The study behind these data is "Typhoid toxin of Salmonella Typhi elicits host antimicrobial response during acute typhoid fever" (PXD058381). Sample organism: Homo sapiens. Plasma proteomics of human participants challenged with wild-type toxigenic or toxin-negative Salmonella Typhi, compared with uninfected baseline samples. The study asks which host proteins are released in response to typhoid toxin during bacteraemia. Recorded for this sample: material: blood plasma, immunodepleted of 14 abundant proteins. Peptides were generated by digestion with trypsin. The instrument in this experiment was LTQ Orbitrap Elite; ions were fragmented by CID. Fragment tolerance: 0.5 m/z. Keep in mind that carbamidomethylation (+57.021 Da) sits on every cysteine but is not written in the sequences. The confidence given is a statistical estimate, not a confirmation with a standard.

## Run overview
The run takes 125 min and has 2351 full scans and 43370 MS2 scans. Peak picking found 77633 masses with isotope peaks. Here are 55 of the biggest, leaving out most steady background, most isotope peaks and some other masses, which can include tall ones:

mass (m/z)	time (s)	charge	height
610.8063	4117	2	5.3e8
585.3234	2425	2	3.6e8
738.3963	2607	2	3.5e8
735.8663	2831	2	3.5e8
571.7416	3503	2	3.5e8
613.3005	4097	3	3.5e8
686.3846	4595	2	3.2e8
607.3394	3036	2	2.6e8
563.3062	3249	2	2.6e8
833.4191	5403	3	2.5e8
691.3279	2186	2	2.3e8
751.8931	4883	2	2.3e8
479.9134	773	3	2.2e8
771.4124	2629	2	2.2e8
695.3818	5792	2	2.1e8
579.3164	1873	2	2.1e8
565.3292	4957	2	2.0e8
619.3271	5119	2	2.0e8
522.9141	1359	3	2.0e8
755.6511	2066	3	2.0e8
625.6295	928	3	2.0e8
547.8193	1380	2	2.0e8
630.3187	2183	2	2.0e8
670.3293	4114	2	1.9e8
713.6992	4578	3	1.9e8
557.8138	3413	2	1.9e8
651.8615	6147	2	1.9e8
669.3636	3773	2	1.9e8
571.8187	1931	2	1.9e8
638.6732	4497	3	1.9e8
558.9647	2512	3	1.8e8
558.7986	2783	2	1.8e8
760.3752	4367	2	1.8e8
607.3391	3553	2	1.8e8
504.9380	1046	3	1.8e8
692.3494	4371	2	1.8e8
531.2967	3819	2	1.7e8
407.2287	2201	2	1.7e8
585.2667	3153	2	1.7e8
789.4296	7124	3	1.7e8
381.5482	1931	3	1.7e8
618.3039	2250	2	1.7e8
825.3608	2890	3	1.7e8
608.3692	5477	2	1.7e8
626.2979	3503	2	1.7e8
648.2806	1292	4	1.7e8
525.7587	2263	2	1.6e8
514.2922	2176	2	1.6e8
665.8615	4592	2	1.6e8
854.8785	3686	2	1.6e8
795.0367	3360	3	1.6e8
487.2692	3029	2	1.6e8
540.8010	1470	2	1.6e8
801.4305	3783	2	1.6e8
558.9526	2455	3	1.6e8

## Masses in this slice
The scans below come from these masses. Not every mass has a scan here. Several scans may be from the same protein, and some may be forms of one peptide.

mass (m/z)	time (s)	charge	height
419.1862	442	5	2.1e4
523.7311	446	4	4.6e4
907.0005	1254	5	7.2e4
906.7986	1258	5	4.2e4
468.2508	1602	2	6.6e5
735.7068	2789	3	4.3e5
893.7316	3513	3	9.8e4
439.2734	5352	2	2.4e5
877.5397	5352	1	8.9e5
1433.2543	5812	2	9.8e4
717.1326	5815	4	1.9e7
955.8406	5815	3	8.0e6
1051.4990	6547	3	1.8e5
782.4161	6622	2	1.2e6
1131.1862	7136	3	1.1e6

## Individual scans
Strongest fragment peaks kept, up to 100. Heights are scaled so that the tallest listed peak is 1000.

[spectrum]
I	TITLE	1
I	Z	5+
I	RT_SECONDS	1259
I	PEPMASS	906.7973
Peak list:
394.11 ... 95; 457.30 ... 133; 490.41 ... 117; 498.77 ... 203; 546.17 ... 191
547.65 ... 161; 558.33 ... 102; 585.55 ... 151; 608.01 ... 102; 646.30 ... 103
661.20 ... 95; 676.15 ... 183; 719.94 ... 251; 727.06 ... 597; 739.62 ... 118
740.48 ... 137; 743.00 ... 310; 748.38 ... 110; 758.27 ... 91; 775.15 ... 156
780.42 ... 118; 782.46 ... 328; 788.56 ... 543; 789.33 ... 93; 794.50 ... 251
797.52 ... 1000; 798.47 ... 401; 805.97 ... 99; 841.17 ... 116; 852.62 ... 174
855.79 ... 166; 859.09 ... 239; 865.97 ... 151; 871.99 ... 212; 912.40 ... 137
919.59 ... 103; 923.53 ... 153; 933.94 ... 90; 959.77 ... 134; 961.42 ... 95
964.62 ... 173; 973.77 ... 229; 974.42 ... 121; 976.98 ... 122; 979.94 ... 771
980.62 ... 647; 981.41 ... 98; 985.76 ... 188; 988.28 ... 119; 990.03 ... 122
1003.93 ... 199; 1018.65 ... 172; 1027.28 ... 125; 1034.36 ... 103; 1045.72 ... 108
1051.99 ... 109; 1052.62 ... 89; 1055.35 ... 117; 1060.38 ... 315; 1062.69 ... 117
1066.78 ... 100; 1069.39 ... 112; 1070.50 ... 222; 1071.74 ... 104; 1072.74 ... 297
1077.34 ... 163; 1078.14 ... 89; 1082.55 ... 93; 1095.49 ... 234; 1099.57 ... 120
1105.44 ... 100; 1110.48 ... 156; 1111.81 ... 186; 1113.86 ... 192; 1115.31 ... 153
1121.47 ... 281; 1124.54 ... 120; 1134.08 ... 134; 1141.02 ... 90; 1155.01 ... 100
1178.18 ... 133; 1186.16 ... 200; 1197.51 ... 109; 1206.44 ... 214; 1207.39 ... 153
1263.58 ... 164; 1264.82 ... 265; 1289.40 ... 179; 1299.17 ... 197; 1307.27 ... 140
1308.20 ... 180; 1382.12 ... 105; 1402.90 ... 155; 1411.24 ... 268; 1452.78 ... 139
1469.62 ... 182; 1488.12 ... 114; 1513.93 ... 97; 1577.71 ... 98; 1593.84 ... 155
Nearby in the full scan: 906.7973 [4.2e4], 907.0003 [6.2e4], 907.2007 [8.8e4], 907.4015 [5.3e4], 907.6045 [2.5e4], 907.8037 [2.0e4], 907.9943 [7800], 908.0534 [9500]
Fragment assignments: 546.17 -> y4; 912.40 -> y7 +HND; 1070.50 -> y9 +GT; 1452.78 -> y13; 727.06 -> y13^2; 1178.18 -> y20^2; 1263.58 -> y22^2 +NG; 1307.27 -> y23^2 +S; 979.94 -> y26^3 +PNI; 794.50 -> b7; 490.41 -> b9^2 +QG; 676.15 -> b12^2 +NQE; 1593.84 -> b14 +QD; 797.52 -> b14^2; 959.77 -> b17^2 +PNI; 1060.38 -> b19^2 +SN; 1411.24 -> b25^2
Top candidate: HSQGLRDQGNQEQDPNISNGEEEEEKEPGEVGTHNDNQER, probability 99%

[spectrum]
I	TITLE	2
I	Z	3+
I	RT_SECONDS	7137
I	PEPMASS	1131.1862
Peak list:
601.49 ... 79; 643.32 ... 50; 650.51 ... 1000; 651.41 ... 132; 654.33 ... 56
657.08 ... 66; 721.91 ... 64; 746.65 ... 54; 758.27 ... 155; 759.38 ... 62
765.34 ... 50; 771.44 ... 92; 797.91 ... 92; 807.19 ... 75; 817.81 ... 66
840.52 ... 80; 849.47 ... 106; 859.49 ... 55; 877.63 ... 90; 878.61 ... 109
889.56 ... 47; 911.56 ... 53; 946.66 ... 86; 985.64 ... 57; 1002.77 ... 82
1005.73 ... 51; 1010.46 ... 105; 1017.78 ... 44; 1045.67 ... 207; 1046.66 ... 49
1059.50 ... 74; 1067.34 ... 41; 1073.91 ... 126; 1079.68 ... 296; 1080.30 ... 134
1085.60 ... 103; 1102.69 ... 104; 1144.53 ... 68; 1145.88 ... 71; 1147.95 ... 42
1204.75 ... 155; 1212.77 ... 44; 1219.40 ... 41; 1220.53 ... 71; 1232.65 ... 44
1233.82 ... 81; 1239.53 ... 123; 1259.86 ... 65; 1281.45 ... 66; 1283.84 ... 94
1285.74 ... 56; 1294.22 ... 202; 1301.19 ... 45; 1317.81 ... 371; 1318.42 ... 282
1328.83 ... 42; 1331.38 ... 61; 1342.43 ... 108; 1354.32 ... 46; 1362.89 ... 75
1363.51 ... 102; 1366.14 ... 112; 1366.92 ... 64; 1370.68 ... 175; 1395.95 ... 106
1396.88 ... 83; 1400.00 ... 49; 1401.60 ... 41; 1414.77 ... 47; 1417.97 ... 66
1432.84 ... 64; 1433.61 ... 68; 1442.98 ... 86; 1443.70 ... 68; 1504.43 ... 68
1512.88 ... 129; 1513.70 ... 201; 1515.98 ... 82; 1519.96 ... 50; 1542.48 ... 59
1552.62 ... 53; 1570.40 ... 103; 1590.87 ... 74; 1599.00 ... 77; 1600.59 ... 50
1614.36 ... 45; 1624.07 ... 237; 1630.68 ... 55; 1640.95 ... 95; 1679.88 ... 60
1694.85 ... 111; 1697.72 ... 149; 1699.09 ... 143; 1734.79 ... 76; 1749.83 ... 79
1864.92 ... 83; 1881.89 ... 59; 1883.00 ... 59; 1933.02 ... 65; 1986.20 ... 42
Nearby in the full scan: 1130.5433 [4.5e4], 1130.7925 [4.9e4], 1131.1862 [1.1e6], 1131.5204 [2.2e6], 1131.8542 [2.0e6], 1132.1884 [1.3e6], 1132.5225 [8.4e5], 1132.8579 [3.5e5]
Fragment assignments: 650.51 -> y5; 877.63 -> y7 +NL; 1005.73 -> y8 +Q; 1232.65 -> y10 +IN; 1395.95 -> y11 +Y; 1624.07 -> y13 +ID; 1694.85 -> y14 +A; 1204.75 -> y21^2; 1317.81 -> y23^2 +PE; 1432.84 -> y25^2 +DD; 1512.88 -> y26^2 +C; 643.32 -> b5; 758.27 -> b6 +D; 1085.60 -> b9 +PET; 1414.77 -> b12 +EEA; 1697.72 -> b15 +ALV; 849.47 -> b15^2; 1881.89 -> b17 +AI; 859.49 -> y7-H2O; 1102.69 -> y9-NH3; 651.41 -> y5 M+1; 759.38 -> b6 M+1; 1396.88 -> y11 M+1; 1883.00 -> b17 M+1
Top candidate: [Formyl]-QPNCDDPETEEAALVAIDYINQNLPWGYK, probability 85%; or something unlisted, probability 15%

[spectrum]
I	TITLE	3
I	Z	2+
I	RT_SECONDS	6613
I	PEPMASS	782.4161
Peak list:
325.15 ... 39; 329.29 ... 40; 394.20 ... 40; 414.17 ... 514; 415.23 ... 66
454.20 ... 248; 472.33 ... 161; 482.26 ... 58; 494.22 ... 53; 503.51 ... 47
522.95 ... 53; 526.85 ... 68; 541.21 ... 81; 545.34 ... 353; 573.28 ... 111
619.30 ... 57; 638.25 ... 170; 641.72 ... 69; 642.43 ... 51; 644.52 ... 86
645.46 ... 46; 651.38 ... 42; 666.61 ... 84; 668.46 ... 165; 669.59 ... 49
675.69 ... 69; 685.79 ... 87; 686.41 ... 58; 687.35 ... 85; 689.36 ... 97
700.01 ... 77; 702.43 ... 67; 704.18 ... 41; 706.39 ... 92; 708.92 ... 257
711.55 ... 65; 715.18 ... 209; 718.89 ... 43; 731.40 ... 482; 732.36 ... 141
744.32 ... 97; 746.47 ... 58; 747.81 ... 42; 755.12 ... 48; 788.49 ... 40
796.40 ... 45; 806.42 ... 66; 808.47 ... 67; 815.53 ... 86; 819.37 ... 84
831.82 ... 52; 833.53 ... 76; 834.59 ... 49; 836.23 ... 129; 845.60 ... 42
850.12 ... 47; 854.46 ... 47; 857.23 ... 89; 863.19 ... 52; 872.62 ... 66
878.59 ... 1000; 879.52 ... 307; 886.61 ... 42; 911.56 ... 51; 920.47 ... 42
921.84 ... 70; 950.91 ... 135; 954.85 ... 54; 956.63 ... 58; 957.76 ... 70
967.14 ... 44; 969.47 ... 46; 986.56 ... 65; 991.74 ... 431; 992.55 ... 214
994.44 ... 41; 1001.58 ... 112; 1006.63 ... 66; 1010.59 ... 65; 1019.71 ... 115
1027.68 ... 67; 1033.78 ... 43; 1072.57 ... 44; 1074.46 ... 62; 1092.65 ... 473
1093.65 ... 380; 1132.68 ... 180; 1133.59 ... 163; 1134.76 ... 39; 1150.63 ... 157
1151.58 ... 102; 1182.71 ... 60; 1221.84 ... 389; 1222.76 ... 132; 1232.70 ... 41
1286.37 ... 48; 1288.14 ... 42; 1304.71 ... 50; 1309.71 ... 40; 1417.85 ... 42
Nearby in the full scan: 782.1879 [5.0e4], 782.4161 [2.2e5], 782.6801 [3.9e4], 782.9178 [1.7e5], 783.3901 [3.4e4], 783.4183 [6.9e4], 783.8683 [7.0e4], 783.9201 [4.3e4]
Fragment assignments: 414.17 -> y4; 545.34 -> y5 +M; 644.52 -> y6 +V; 731.40 -> y7 +S; 878.59 -> y8 +F; 991.74 -> y9 +L; 1092.65 -> y10 +T; 1221.84 -> y11 +E; 472.33 -> b3 +[Formyl]-WKE; 573.28 -> b4 +T; 686.41 -> b5 +L; 833.53 -> b6 +F; 920.47 -> b7 +S; 1019.71 -> b8 +V; 1150.63 -> b9 +M; 1304.71 -> b11 +PG; 1417.85 -> b12 +L; 666.61 -> y12-H2O^2; 325.15 -> b2-H2O; 454.20 -> b3-H2O; 668.46 -> b5-H2O; 815.53 -> b6-H2O; 1001.58 -> b8-H2O; 1132.68 -> b9-H2O; 415.23 -> y4 M+1; 645.46 -> y6 M+1; 732.36 -> y7 M+1; 834.59 -> b6 M+1; 879.52 -> y8 M+1; 992.55 -> y9 M+1; 1093.65 -> y10 M+1; 1151.58 -> b9 M+1; 1222.76 -> y11 M+1
Top candidate: [Formyl]-WKETLFSVMPGLK, probability 80%; or WK[Formyl]ETLFSVMPGLK, probability 10%
Too few site-determining ions to place the modification firmly.

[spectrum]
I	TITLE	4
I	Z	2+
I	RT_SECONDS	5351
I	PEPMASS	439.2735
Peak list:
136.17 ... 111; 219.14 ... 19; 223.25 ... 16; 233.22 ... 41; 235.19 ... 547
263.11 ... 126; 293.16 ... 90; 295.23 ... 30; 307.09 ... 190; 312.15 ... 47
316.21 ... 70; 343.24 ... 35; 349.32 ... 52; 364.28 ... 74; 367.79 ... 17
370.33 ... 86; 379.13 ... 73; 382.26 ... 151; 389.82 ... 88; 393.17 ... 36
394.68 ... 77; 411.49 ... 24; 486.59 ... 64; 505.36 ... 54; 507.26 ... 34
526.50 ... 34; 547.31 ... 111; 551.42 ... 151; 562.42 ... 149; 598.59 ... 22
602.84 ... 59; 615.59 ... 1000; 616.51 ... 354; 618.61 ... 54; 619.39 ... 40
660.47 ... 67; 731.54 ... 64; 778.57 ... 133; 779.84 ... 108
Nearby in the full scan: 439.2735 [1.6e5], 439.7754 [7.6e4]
Fragment assignments: 486.59 -> y4; 615.59 -> y5 +E; 778.57 -> y6 +Y; 389.82 -> y6^2; 263.11 -> b2 +VY; 505.36 -> b4 +EL; 618.61 -> b5 +L; 731.54 -> b6 +L; 598.59 -> y5-NH3; 235.19 -> a2; 364.28 -> a3; 136.17 -> immonium Y; 616.51 -> y5 M+1
Top candidate: VYELLLK, probability 99%

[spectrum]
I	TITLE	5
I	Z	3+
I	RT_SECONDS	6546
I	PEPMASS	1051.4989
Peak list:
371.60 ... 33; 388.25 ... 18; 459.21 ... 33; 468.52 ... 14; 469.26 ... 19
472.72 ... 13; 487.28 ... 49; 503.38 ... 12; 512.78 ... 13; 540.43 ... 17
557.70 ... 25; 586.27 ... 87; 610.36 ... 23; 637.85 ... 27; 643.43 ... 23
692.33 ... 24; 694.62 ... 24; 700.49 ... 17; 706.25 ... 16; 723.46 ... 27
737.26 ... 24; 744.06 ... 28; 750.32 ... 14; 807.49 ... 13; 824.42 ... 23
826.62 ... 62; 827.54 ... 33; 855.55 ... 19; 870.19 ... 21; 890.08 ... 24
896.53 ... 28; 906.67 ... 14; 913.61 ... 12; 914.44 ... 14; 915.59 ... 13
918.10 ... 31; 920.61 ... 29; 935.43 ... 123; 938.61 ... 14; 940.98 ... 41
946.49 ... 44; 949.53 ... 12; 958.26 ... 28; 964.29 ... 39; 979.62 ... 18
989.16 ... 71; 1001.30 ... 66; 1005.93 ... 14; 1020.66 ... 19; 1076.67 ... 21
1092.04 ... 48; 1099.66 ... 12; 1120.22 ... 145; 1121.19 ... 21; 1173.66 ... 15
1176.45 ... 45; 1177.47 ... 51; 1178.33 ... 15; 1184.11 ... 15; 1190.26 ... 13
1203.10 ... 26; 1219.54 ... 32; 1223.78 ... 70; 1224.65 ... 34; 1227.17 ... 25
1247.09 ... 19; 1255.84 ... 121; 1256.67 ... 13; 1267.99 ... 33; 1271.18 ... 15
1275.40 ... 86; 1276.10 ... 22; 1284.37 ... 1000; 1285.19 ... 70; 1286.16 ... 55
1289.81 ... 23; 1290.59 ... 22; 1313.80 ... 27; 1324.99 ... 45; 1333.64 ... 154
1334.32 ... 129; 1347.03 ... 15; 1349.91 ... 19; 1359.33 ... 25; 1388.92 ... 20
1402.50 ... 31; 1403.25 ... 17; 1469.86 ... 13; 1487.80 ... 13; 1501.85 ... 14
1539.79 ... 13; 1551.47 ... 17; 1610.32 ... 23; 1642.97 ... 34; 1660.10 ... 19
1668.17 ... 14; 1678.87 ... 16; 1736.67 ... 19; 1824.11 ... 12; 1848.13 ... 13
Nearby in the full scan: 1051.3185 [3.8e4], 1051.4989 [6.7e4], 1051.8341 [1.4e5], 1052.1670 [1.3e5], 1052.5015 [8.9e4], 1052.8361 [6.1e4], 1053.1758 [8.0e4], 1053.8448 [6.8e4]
Fragment assignments: 637.85 -> y12^2; 744.06 -> y14^2 +VL; 1120.22 -> y20^2; 1227.17 -> y22^2 +TL; 1255.84 -> y23^2 +G; 1284.37 -> y24^2 +G; 1333.64 -> y25^2 +V; 935.43 -> y26^3 +H; 487.28 -> b4; 586.27 -> b5 +V; 643.43 -> b6 +G; 1275.40 -> y24-H2O^2; 896.53 -> b9-H2O; 459.21 -> a4
Top candidate: [Formyl]-FSSHVGGTLGQFYQEVLWGSPAASDDGRR, probability 75%; or FS[Formyl]SHVGGTLGQFYQEVLWGSPAASDDGRR, probability 5%; or FSS[Formyl]HVGGTLGQFYQEVLWGSPAASDDGRR, probability 5%
Too few site-determining ions to place the modification firmly.

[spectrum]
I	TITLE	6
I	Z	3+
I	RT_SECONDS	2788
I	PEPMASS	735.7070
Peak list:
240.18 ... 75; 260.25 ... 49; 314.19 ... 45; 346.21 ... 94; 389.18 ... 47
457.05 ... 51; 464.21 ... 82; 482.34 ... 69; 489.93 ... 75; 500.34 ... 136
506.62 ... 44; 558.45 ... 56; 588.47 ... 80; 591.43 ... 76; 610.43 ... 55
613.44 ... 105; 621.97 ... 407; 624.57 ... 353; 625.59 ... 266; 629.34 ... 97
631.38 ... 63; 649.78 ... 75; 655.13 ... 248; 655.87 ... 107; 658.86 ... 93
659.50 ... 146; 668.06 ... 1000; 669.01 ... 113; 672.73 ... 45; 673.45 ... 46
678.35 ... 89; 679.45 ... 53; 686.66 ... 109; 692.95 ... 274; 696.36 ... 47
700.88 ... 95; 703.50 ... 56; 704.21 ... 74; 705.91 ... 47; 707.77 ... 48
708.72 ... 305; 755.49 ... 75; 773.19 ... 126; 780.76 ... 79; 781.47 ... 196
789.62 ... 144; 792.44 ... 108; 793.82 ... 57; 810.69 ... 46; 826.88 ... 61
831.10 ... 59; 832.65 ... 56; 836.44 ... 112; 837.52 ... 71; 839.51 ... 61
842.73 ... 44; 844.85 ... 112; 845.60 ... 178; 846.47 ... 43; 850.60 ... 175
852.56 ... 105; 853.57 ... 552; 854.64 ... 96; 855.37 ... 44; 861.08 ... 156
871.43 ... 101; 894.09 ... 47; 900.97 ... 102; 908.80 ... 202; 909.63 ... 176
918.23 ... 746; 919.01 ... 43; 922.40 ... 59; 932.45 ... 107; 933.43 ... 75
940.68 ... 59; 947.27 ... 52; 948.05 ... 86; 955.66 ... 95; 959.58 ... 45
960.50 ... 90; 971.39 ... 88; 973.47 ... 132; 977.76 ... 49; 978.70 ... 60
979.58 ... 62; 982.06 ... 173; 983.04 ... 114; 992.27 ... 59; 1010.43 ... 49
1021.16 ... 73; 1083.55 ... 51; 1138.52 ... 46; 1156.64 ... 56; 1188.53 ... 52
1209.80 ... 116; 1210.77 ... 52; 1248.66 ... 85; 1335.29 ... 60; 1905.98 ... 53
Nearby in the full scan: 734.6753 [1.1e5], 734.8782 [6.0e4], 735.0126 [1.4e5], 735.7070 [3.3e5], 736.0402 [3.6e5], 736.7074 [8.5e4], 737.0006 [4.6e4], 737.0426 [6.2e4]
Fragment assignments: 260.25 -> y2 +LK; 588.47 -> y5 +LQS; 850.60 -> y7 +DF; 978.70 -> y8 +K; 489.93 -> y8^2; 624.57 -> y11^2 +PGN[Deamidated]; 668.06 -> y12^2 +S; 789.62 -> y14^2 +QD; 853.57 -> y15^2 +Q; 918.23 -> y16^2 +E; 982.06 -> y17^2 +K; 655.13 -> y17^3; 692.95 -> y18^3 +L; 500.34 -> b4; 871.43 -> b7 +QQD; 678.35 -> b12^2; 960.50 -> y8-H2O; 658.86 -> y12-H2O^2; 482.34 -> b4-H2O; 610.43 -> b5-H2O; 1021.16 -> b18-H2O^2
Top candidate: ELKEQQDSPGN[Deamidated]KDFLQSLK, probability 95%

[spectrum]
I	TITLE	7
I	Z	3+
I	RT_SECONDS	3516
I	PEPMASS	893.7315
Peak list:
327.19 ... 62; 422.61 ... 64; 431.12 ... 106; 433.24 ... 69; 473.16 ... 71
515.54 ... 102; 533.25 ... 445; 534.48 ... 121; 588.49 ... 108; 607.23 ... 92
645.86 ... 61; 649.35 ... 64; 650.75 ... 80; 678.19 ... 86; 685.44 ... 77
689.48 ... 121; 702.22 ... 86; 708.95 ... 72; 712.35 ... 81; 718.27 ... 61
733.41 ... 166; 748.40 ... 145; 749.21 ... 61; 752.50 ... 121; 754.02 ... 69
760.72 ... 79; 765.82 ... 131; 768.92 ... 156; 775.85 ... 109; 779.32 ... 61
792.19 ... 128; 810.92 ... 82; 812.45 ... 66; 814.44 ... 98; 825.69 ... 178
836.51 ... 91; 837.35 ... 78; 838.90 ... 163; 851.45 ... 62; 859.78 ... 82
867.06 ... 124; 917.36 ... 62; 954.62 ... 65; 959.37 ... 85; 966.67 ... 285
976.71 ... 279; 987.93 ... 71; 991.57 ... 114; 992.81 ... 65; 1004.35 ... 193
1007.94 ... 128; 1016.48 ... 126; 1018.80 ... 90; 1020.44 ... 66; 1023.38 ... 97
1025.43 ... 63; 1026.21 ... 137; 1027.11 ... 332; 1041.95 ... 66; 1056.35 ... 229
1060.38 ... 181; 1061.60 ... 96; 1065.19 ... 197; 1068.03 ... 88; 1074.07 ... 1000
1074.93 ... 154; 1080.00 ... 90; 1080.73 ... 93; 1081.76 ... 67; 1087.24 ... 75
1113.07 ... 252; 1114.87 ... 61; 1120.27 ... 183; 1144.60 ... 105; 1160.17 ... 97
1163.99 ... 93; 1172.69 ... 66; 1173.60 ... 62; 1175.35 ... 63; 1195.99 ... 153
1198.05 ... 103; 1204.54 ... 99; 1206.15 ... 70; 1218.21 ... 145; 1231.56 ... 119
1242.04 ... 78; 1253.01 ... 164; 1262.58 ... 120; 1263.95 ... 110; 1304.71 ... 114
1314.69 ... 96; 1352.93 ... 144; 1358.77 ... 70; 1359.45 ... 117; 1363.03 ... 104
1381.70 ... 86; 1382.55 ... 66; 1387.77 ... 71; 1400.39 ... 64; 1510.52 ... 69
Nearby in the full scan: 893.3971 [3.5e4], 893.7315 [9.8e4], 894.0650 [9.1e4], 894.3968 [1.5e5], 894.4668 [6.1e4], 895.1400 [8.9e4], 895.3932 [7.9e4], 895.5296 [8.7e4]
Fragment assignments: 533.25 -> y4; 748.40 -> y6 +SQ; 1060.38 -> y9 +GWS[Dehydrated]; 1175.35 -> y10 +D; 588.49 -> y10^2; 1262.58 -> y11 +S; 689.48 -> b7; 917.36 -> b9 +EV; 1016.48 -> b10 +V; 1144.60 -> b11 +Q; 1304.71 -> b12 +C; 838.90 -> b16^2; 966.67 -> b18^2 +WS[Dehydrated]; 1074.07 -> b20^2 +SQ; 1253.01 -> b23^2 +PTC; 1065.19 -> b20-H2O^2; 749.21 -> y6 M+1
Top candidate: TTGGKDEEVVQCLSDGWS[Dehydrated]SQPTCR, probability 70%; or TTGGKDEEVVQCLSD[Dehydrated]GWSSQPTCR, probability 10%; or something unlisted, probability 20%
Too few site-determining ions to place the modification firmly.

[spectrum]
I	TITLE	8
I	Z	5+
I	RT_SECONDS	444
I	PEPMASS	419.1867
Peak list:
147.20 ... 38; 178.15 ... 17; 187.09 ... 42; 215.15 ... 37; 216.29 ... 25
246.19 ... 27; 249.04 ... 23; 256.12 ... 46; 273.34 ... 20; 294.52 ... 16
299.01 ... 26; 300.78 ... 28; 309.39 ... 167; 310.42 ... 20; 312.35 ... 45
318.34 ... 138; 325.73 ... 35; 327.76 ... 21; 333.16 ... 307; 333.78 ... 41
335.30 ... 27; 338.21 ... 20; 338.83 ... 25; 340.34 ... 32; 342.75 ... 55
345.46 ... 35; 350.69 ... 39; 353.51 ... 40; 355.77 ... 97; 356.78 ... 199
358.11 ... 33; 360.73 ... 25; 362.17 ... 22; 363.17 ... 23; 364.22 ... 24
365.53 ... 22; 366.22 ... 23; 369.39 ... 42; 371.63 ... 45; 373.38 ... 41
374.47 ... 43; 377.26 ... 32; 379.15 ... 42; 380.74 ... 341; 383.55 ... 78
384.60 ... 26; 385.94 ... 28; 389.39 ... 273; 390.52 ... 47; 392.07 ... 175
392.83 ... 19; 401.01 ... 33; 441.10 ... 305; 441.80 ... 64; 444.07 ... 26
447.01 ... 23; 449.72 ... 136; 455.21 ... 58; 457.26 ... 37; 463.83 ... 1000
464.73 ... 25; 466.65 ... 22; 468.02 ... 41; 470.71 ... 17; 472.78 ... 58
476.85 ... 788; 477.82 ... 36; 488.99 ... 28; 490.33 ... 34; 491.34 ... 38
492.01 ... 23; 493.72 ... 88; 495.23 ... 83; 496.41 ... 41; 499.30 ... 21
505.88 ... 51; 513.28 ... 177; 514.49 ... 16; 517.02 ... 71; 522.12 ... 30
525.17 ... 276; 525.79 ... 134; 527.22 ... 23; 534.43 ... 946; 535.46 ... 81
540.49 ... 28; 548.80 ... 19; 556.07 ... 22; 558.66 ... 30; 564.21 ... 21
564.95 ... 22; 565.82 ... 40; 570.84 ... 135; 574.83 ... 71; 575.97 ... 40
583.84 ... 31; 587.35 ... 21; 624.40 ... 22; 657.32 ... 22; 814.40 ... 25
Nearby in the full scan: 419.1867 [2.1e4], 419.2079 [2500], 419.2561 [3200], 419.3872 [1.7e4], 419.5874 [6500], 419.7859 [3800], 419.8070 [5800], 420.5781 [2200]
Fragment assignments: 355.77 -> y5^2; 441.10 -> y7^2 +GN; 476.85 -> y8^2 +A; 534.43 -> y9^2 +D; 356.78 -> y9^3; 463.83 -> b8^2; 513.28 -> b9^2 +V; 570.84 -> b10^2 +D; 525.17 -> y9-H2O^2
Top candidate: LCQHGGLCVDAGNTHHCR, probability 99%

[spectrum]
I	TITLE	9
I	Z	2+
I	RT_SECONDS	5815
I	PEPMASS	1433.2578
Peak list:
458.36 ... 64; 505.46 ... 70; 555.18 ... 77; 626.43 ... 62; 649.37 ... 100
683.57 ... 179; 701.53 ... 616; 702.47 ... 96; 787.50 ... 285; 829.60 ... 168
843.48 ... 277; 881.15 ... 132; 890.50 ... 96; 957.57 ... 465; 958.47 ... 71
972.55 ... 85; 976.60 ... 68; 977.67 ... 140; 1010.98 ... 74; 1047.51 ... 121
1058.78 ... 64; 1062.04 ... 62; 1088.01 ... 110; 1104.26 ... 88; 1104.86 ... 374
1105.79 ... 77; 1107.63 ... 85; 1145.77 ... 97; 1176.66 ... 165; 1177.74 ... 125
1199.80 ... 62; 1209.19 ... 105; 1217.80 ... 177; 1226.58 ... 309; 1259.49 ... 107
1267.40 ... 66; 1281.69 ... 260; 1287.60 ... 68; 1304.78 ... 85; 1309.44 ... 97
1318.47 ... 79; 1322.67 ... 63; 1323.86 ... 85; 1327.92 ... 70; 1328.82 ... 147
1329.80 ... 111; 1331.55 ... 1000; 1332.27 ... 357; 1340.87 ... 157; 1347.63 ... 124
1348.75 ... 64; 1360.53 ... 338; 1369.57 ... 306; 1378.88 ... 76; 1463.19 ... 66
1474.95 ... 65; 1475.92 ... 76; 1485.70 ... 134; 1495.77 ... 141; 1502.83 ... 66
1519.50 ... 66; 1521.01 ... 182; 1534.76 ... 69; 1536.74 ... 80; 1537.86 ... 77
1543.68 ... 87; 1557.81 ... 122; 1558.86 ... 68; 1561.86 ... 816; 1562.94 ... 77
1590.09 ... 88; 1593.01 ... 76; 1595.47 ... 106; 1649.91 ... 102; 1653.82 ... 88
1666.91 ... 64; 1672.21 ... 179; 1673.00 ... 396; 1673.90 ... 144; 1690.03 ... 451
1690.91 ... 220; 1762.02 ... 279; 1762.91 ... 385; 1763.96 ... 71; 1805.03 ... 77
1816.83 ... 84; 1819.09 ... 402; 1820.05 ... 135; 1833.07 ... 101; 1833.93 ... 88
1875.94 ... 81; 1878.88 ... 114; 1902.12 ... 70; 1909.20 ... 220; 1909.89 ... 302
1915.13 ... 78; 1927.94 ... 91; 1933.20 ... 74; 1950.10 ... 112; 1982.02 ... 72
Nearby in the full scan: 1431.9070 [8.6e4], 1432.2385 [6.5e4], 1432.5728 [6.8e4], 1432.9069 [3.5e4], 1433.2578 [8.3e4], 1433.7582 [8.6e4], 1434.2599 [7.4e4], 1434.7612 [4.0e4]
Fragment assignments: 505.46 -> y5; 701.53 -> y7 +PV; 829.60 -> y8 +K; 957.57 -> y10 +GA; 1104.86 -> y11 +F; 1217.80 -> y12 +L; 1474.95 -> y14 +EQ; 1561.86 -> y15 +S; 1690.03 -> y16 +Q; 1819.09 -> y17 +E; 1226.58 -> y22^2; 1331.55 -> y24^2 +PI; 787.50 -> b7; 1047.51 -> b9 +FL; 1176.66 -> b10 +E; 1304.78 -> b11 +Q; 1762.02 -> b15; 1360.53 -> b25^2; 683.57 -> y7-H2O; 1199.80 -> y12-H2O; 1327.92 -> y13-H2O; 1328.82 -> y13-NH3; 1673.00 -> y16-NH3; 1915.13 -> y18-NH3; 1287.60 -> b11-NH3; 1502.83 -> b13-H2O; 702.47 -> y7 M+1; 958.47 -> y10 M+1; 1105.79 -> y11 M+1; 1177.74 -> b10 M+1; 1329.80 -> y13-NH3 M+1; 1562.94 -> y15 M+1; 1673.90 -> y16-NH3 M+1; 1690.91 -> y16 M+1; 1820.05 -> y17 M+1
Top candidate: GFPIKEDFLEQSEQLFGAKPVSLTGK, probability 99%

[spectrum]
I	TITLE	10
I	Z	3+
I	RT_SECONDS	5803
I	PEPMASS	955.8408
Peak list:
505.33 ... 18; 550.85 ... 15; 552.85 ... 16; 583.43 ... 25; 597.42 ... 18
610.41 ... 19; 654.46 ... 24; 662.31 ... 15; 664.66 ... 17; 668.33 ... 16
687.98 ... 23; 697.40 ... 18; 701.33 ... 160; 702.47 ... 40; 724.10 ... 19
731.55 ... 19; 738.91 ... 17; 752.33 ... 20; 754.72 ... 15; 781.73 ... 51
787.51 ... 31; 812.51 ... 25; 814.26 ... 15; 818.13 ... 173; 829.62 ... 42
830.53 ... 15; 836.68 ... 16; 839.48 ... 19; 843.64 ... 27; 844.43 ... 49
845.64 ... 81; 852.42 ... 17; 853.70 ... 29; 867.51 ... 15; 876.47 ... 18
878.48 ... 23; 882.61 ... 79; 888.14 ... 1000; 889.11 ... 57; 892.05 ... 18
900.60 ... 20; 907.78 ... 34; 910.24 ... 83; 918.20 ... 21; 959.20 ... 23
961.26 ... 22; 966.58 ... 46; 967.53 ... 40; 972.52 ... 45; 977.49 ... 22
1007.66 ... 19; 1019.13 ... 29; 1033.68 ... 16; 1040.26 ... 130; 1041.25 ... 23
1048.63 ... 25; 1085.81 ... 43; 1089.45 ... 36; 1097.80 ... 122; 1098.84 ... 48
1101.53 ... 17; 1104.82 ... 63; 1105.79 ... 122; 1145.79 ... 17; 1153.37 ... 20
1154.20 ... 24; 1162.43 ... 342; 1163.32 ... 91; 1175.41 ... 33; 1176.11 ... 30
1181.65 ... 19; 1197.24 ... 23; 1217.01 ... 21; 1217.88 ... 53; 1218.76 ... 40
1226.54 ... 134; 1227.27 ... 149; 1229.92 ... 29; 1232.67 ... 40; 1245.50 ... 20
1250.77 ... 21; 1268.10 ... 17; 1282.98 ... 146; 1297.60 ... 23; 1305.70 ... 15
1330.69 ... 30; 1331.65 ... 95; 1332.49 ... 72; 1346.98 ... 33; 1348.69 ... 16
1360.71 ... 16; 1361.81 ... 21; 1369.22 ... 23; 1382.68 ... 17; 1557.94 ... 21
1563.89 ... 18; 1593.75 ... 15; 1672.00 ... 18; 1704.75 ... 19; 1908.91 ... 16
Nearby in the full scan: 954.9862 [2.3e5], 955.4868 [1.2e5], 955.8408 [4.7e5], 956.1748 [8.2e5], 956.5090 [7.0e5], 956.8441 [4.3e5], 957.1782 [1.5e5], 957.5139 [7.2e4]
Same neutral mass as scan 9, in a different charge state and at about the same time. Shared peaks include that scan's b7, y7, y8, y11, y12 and y22^2.
Fragment assignments: 701.33 -> y7; 829.62 -> y8 +K; 900.60 -> y9 +A; 1104.82 -> y11 +FG; 1217.88 -> y12 +L; 781.73 -> y15^2 +SEQ; 845.64 -> y16^2 +Q; 910.24 -> y17^2 +E; 966.58 -> y18^2 +L; 1040.26 -> y19^2 +F; 1097.80 -> y20^2 +D; 1162.43 -> y21^2 +E; 1226.54 -> y22^2 +K; 818.13 -> y22^3; 1282.98 -> y23^2 +I; 888.14 -> y24^3 +P; 787.51 -> b7; 1019.13 -> b18^2; 654.46 -> b6-H2O; 1331.65 -> y24^2 or b24^2; 702.47 -> y7 M+1; 830.53 -> y8 M+1; 1218.76 -> y12 M+1
Top candidate: GFPIKEDFLEQSEQLFGAKPVSLTGK, probability 99%

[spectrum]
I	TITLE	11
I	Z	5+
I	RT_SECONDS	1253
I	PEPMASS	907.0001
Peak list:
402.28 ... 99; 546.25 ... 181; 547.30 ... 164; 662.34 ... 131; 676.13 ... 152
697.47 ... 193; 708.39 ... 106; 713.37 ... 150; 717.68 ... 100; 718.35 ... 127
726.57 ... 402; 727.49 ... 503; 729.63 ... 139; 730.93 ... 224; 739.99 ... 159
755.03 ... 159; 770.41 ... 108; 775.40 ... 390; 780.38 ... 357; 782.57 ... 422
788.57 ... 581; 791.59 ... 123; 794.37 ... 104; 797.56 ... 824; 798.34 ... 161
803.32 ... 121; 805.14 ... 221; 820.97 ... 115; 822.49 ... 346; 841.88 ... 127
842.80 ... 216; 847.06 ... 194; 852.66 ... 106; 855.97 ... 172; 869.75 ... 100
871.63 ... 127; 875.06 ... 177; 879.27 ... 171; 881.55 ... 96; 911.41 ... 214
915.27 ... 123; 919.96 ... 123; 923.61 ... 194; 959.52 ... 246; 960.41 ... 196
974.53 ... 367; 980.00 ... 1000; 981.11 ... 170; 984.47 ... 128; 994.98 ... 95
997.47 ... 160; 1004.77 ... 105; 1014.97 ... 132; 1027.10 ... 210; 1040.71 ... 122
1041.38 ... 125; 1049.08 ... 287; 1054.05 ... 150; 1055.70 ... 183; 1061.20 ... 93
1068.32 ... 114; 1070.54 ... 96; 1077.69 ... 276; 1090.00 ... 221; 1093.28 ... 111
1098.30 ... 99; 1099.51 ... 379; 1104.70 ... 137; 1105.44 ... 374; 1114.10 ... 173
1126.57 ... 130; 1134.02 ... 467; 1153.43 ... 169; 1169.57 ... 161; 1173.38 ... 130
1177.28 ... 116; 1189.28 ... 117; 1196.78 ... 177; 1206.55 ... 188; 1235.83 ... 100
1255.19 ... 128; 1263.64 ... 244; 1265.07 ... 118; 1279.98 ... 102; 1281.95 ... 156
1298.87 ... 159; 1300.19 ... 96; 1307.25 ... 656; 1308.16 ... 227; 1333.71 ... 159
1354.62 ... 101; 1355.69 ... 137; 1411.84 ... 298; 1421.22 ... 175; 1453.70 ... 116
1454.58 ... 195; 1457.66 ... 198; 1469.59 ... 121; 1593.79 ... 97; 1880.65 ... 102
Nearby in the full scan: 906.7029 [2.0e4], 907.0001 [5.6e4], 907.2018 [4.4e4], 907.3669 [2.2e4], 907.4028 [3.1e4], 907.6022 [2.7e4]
Fragment assignments: 546.25 -> y4; 775.40 -> y6 +ND; 1070.54 -> y9 +GTH; 1169.57 -> y10 +V; 1355.69 -> y12 +GE; 791.59 -> y14^2 +EP; 919.96 -> y16^2 +EK; 1049.08 -> y18^2 +EE; 1206.55 -> y21^2 +GEE; 1263.64 -> y22^2 +N; 1307.25 -> y23^2 +S; 1469.59 -> y26^2 +PNI; 980.00 -> y26^3; 794.37 -> b7; 739.99 -> b13^2; 1593.79 -> b14 +D; 797.56 -> b14^2; 959.52 -> b17^2 +PNI; 1281.95 -> b23^2; 662.34 -> b6-NH3
Top candidate: HSQGLRDQGNQEQDPNISNGEEEEEKEPGEVGTHNDNQER via the M+1 peak, probability 80%; or HSQGLRDQGNQEQDPNISN[Deamidated]GEEEEEKEPGEVGTHNDNQER, probability 5%

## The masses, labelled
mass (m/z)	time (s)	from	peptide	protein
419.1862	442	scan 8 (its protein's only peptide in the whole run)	LCQHGGLCVDAGNTHHCR	NOTCH1 (rests on one peptide)
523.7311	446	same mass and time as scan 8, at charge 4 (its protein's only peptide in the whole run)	LCQHGGLCVDAGNTHHCR	NOTCH1 (rests on one peptide)
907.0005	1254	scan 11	HSQGLRDQGNQEQDPNISNGEEEEEKEPGEVGTHNDNQER via the M+1 peak (modification uncertain)	SPARCL1
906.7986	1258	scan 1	HSQGLRDQGNQEQDPNISNGEEEEEKEPGEVGTHNDNQER	SPARCL1
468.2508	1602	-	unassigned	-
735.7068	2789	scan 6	ELKEQQDSPGN[Deamidated]KDFLQSLK	SERPINF2
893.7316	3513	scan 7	TTGGKDEEVVQCLSDGWS[Dehydrated]SQPTCR (uncertain)	F13B, if the peptide is right
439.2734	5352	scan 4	VYELLLK	ITIH4
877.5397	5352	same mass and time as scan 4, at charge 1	VYELLLK	ITIH4
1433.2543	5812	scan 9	GFPIKEDFLEQSEQLFGAKPVSLTGK	SERPINF2
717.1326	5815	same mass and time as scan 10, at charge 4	GFPIKEDFLEQSEQLFGAKPVSLTGK	SERPINF2
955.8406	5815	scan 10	GFPIKEDFLEQSEQLFGAKPVSLTGK	SERPINF2
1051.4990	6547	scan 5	[Formyl]-FSSHVGGTLGQFYQEVLWGSPAASDDGRR (site uncertain)	ITIH4
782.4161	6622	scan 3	[Formyl]-WKETLFSVMPGLK (site uncertain)	ITIH4
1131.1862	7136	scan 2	[Formyl]-QPNCDDPETEEAALVAIDYINQNLPWGYK	AHSG

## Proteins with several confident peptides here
- Scans 3, 4 and 5: 3 peptides of Inter-alpha-trypsin inhibitor heavy chain H4 (ITIH4, Q14624). These scans cover residues 156-162, 814-826 and 867-895 of its 930 residues.
- Scans 6, 9 and 10: 2 peptides of Alpha-2-antiplasmin (SERPINF2, P08697). These scans cover residues 171-196 and 443-461 of its 491 residues.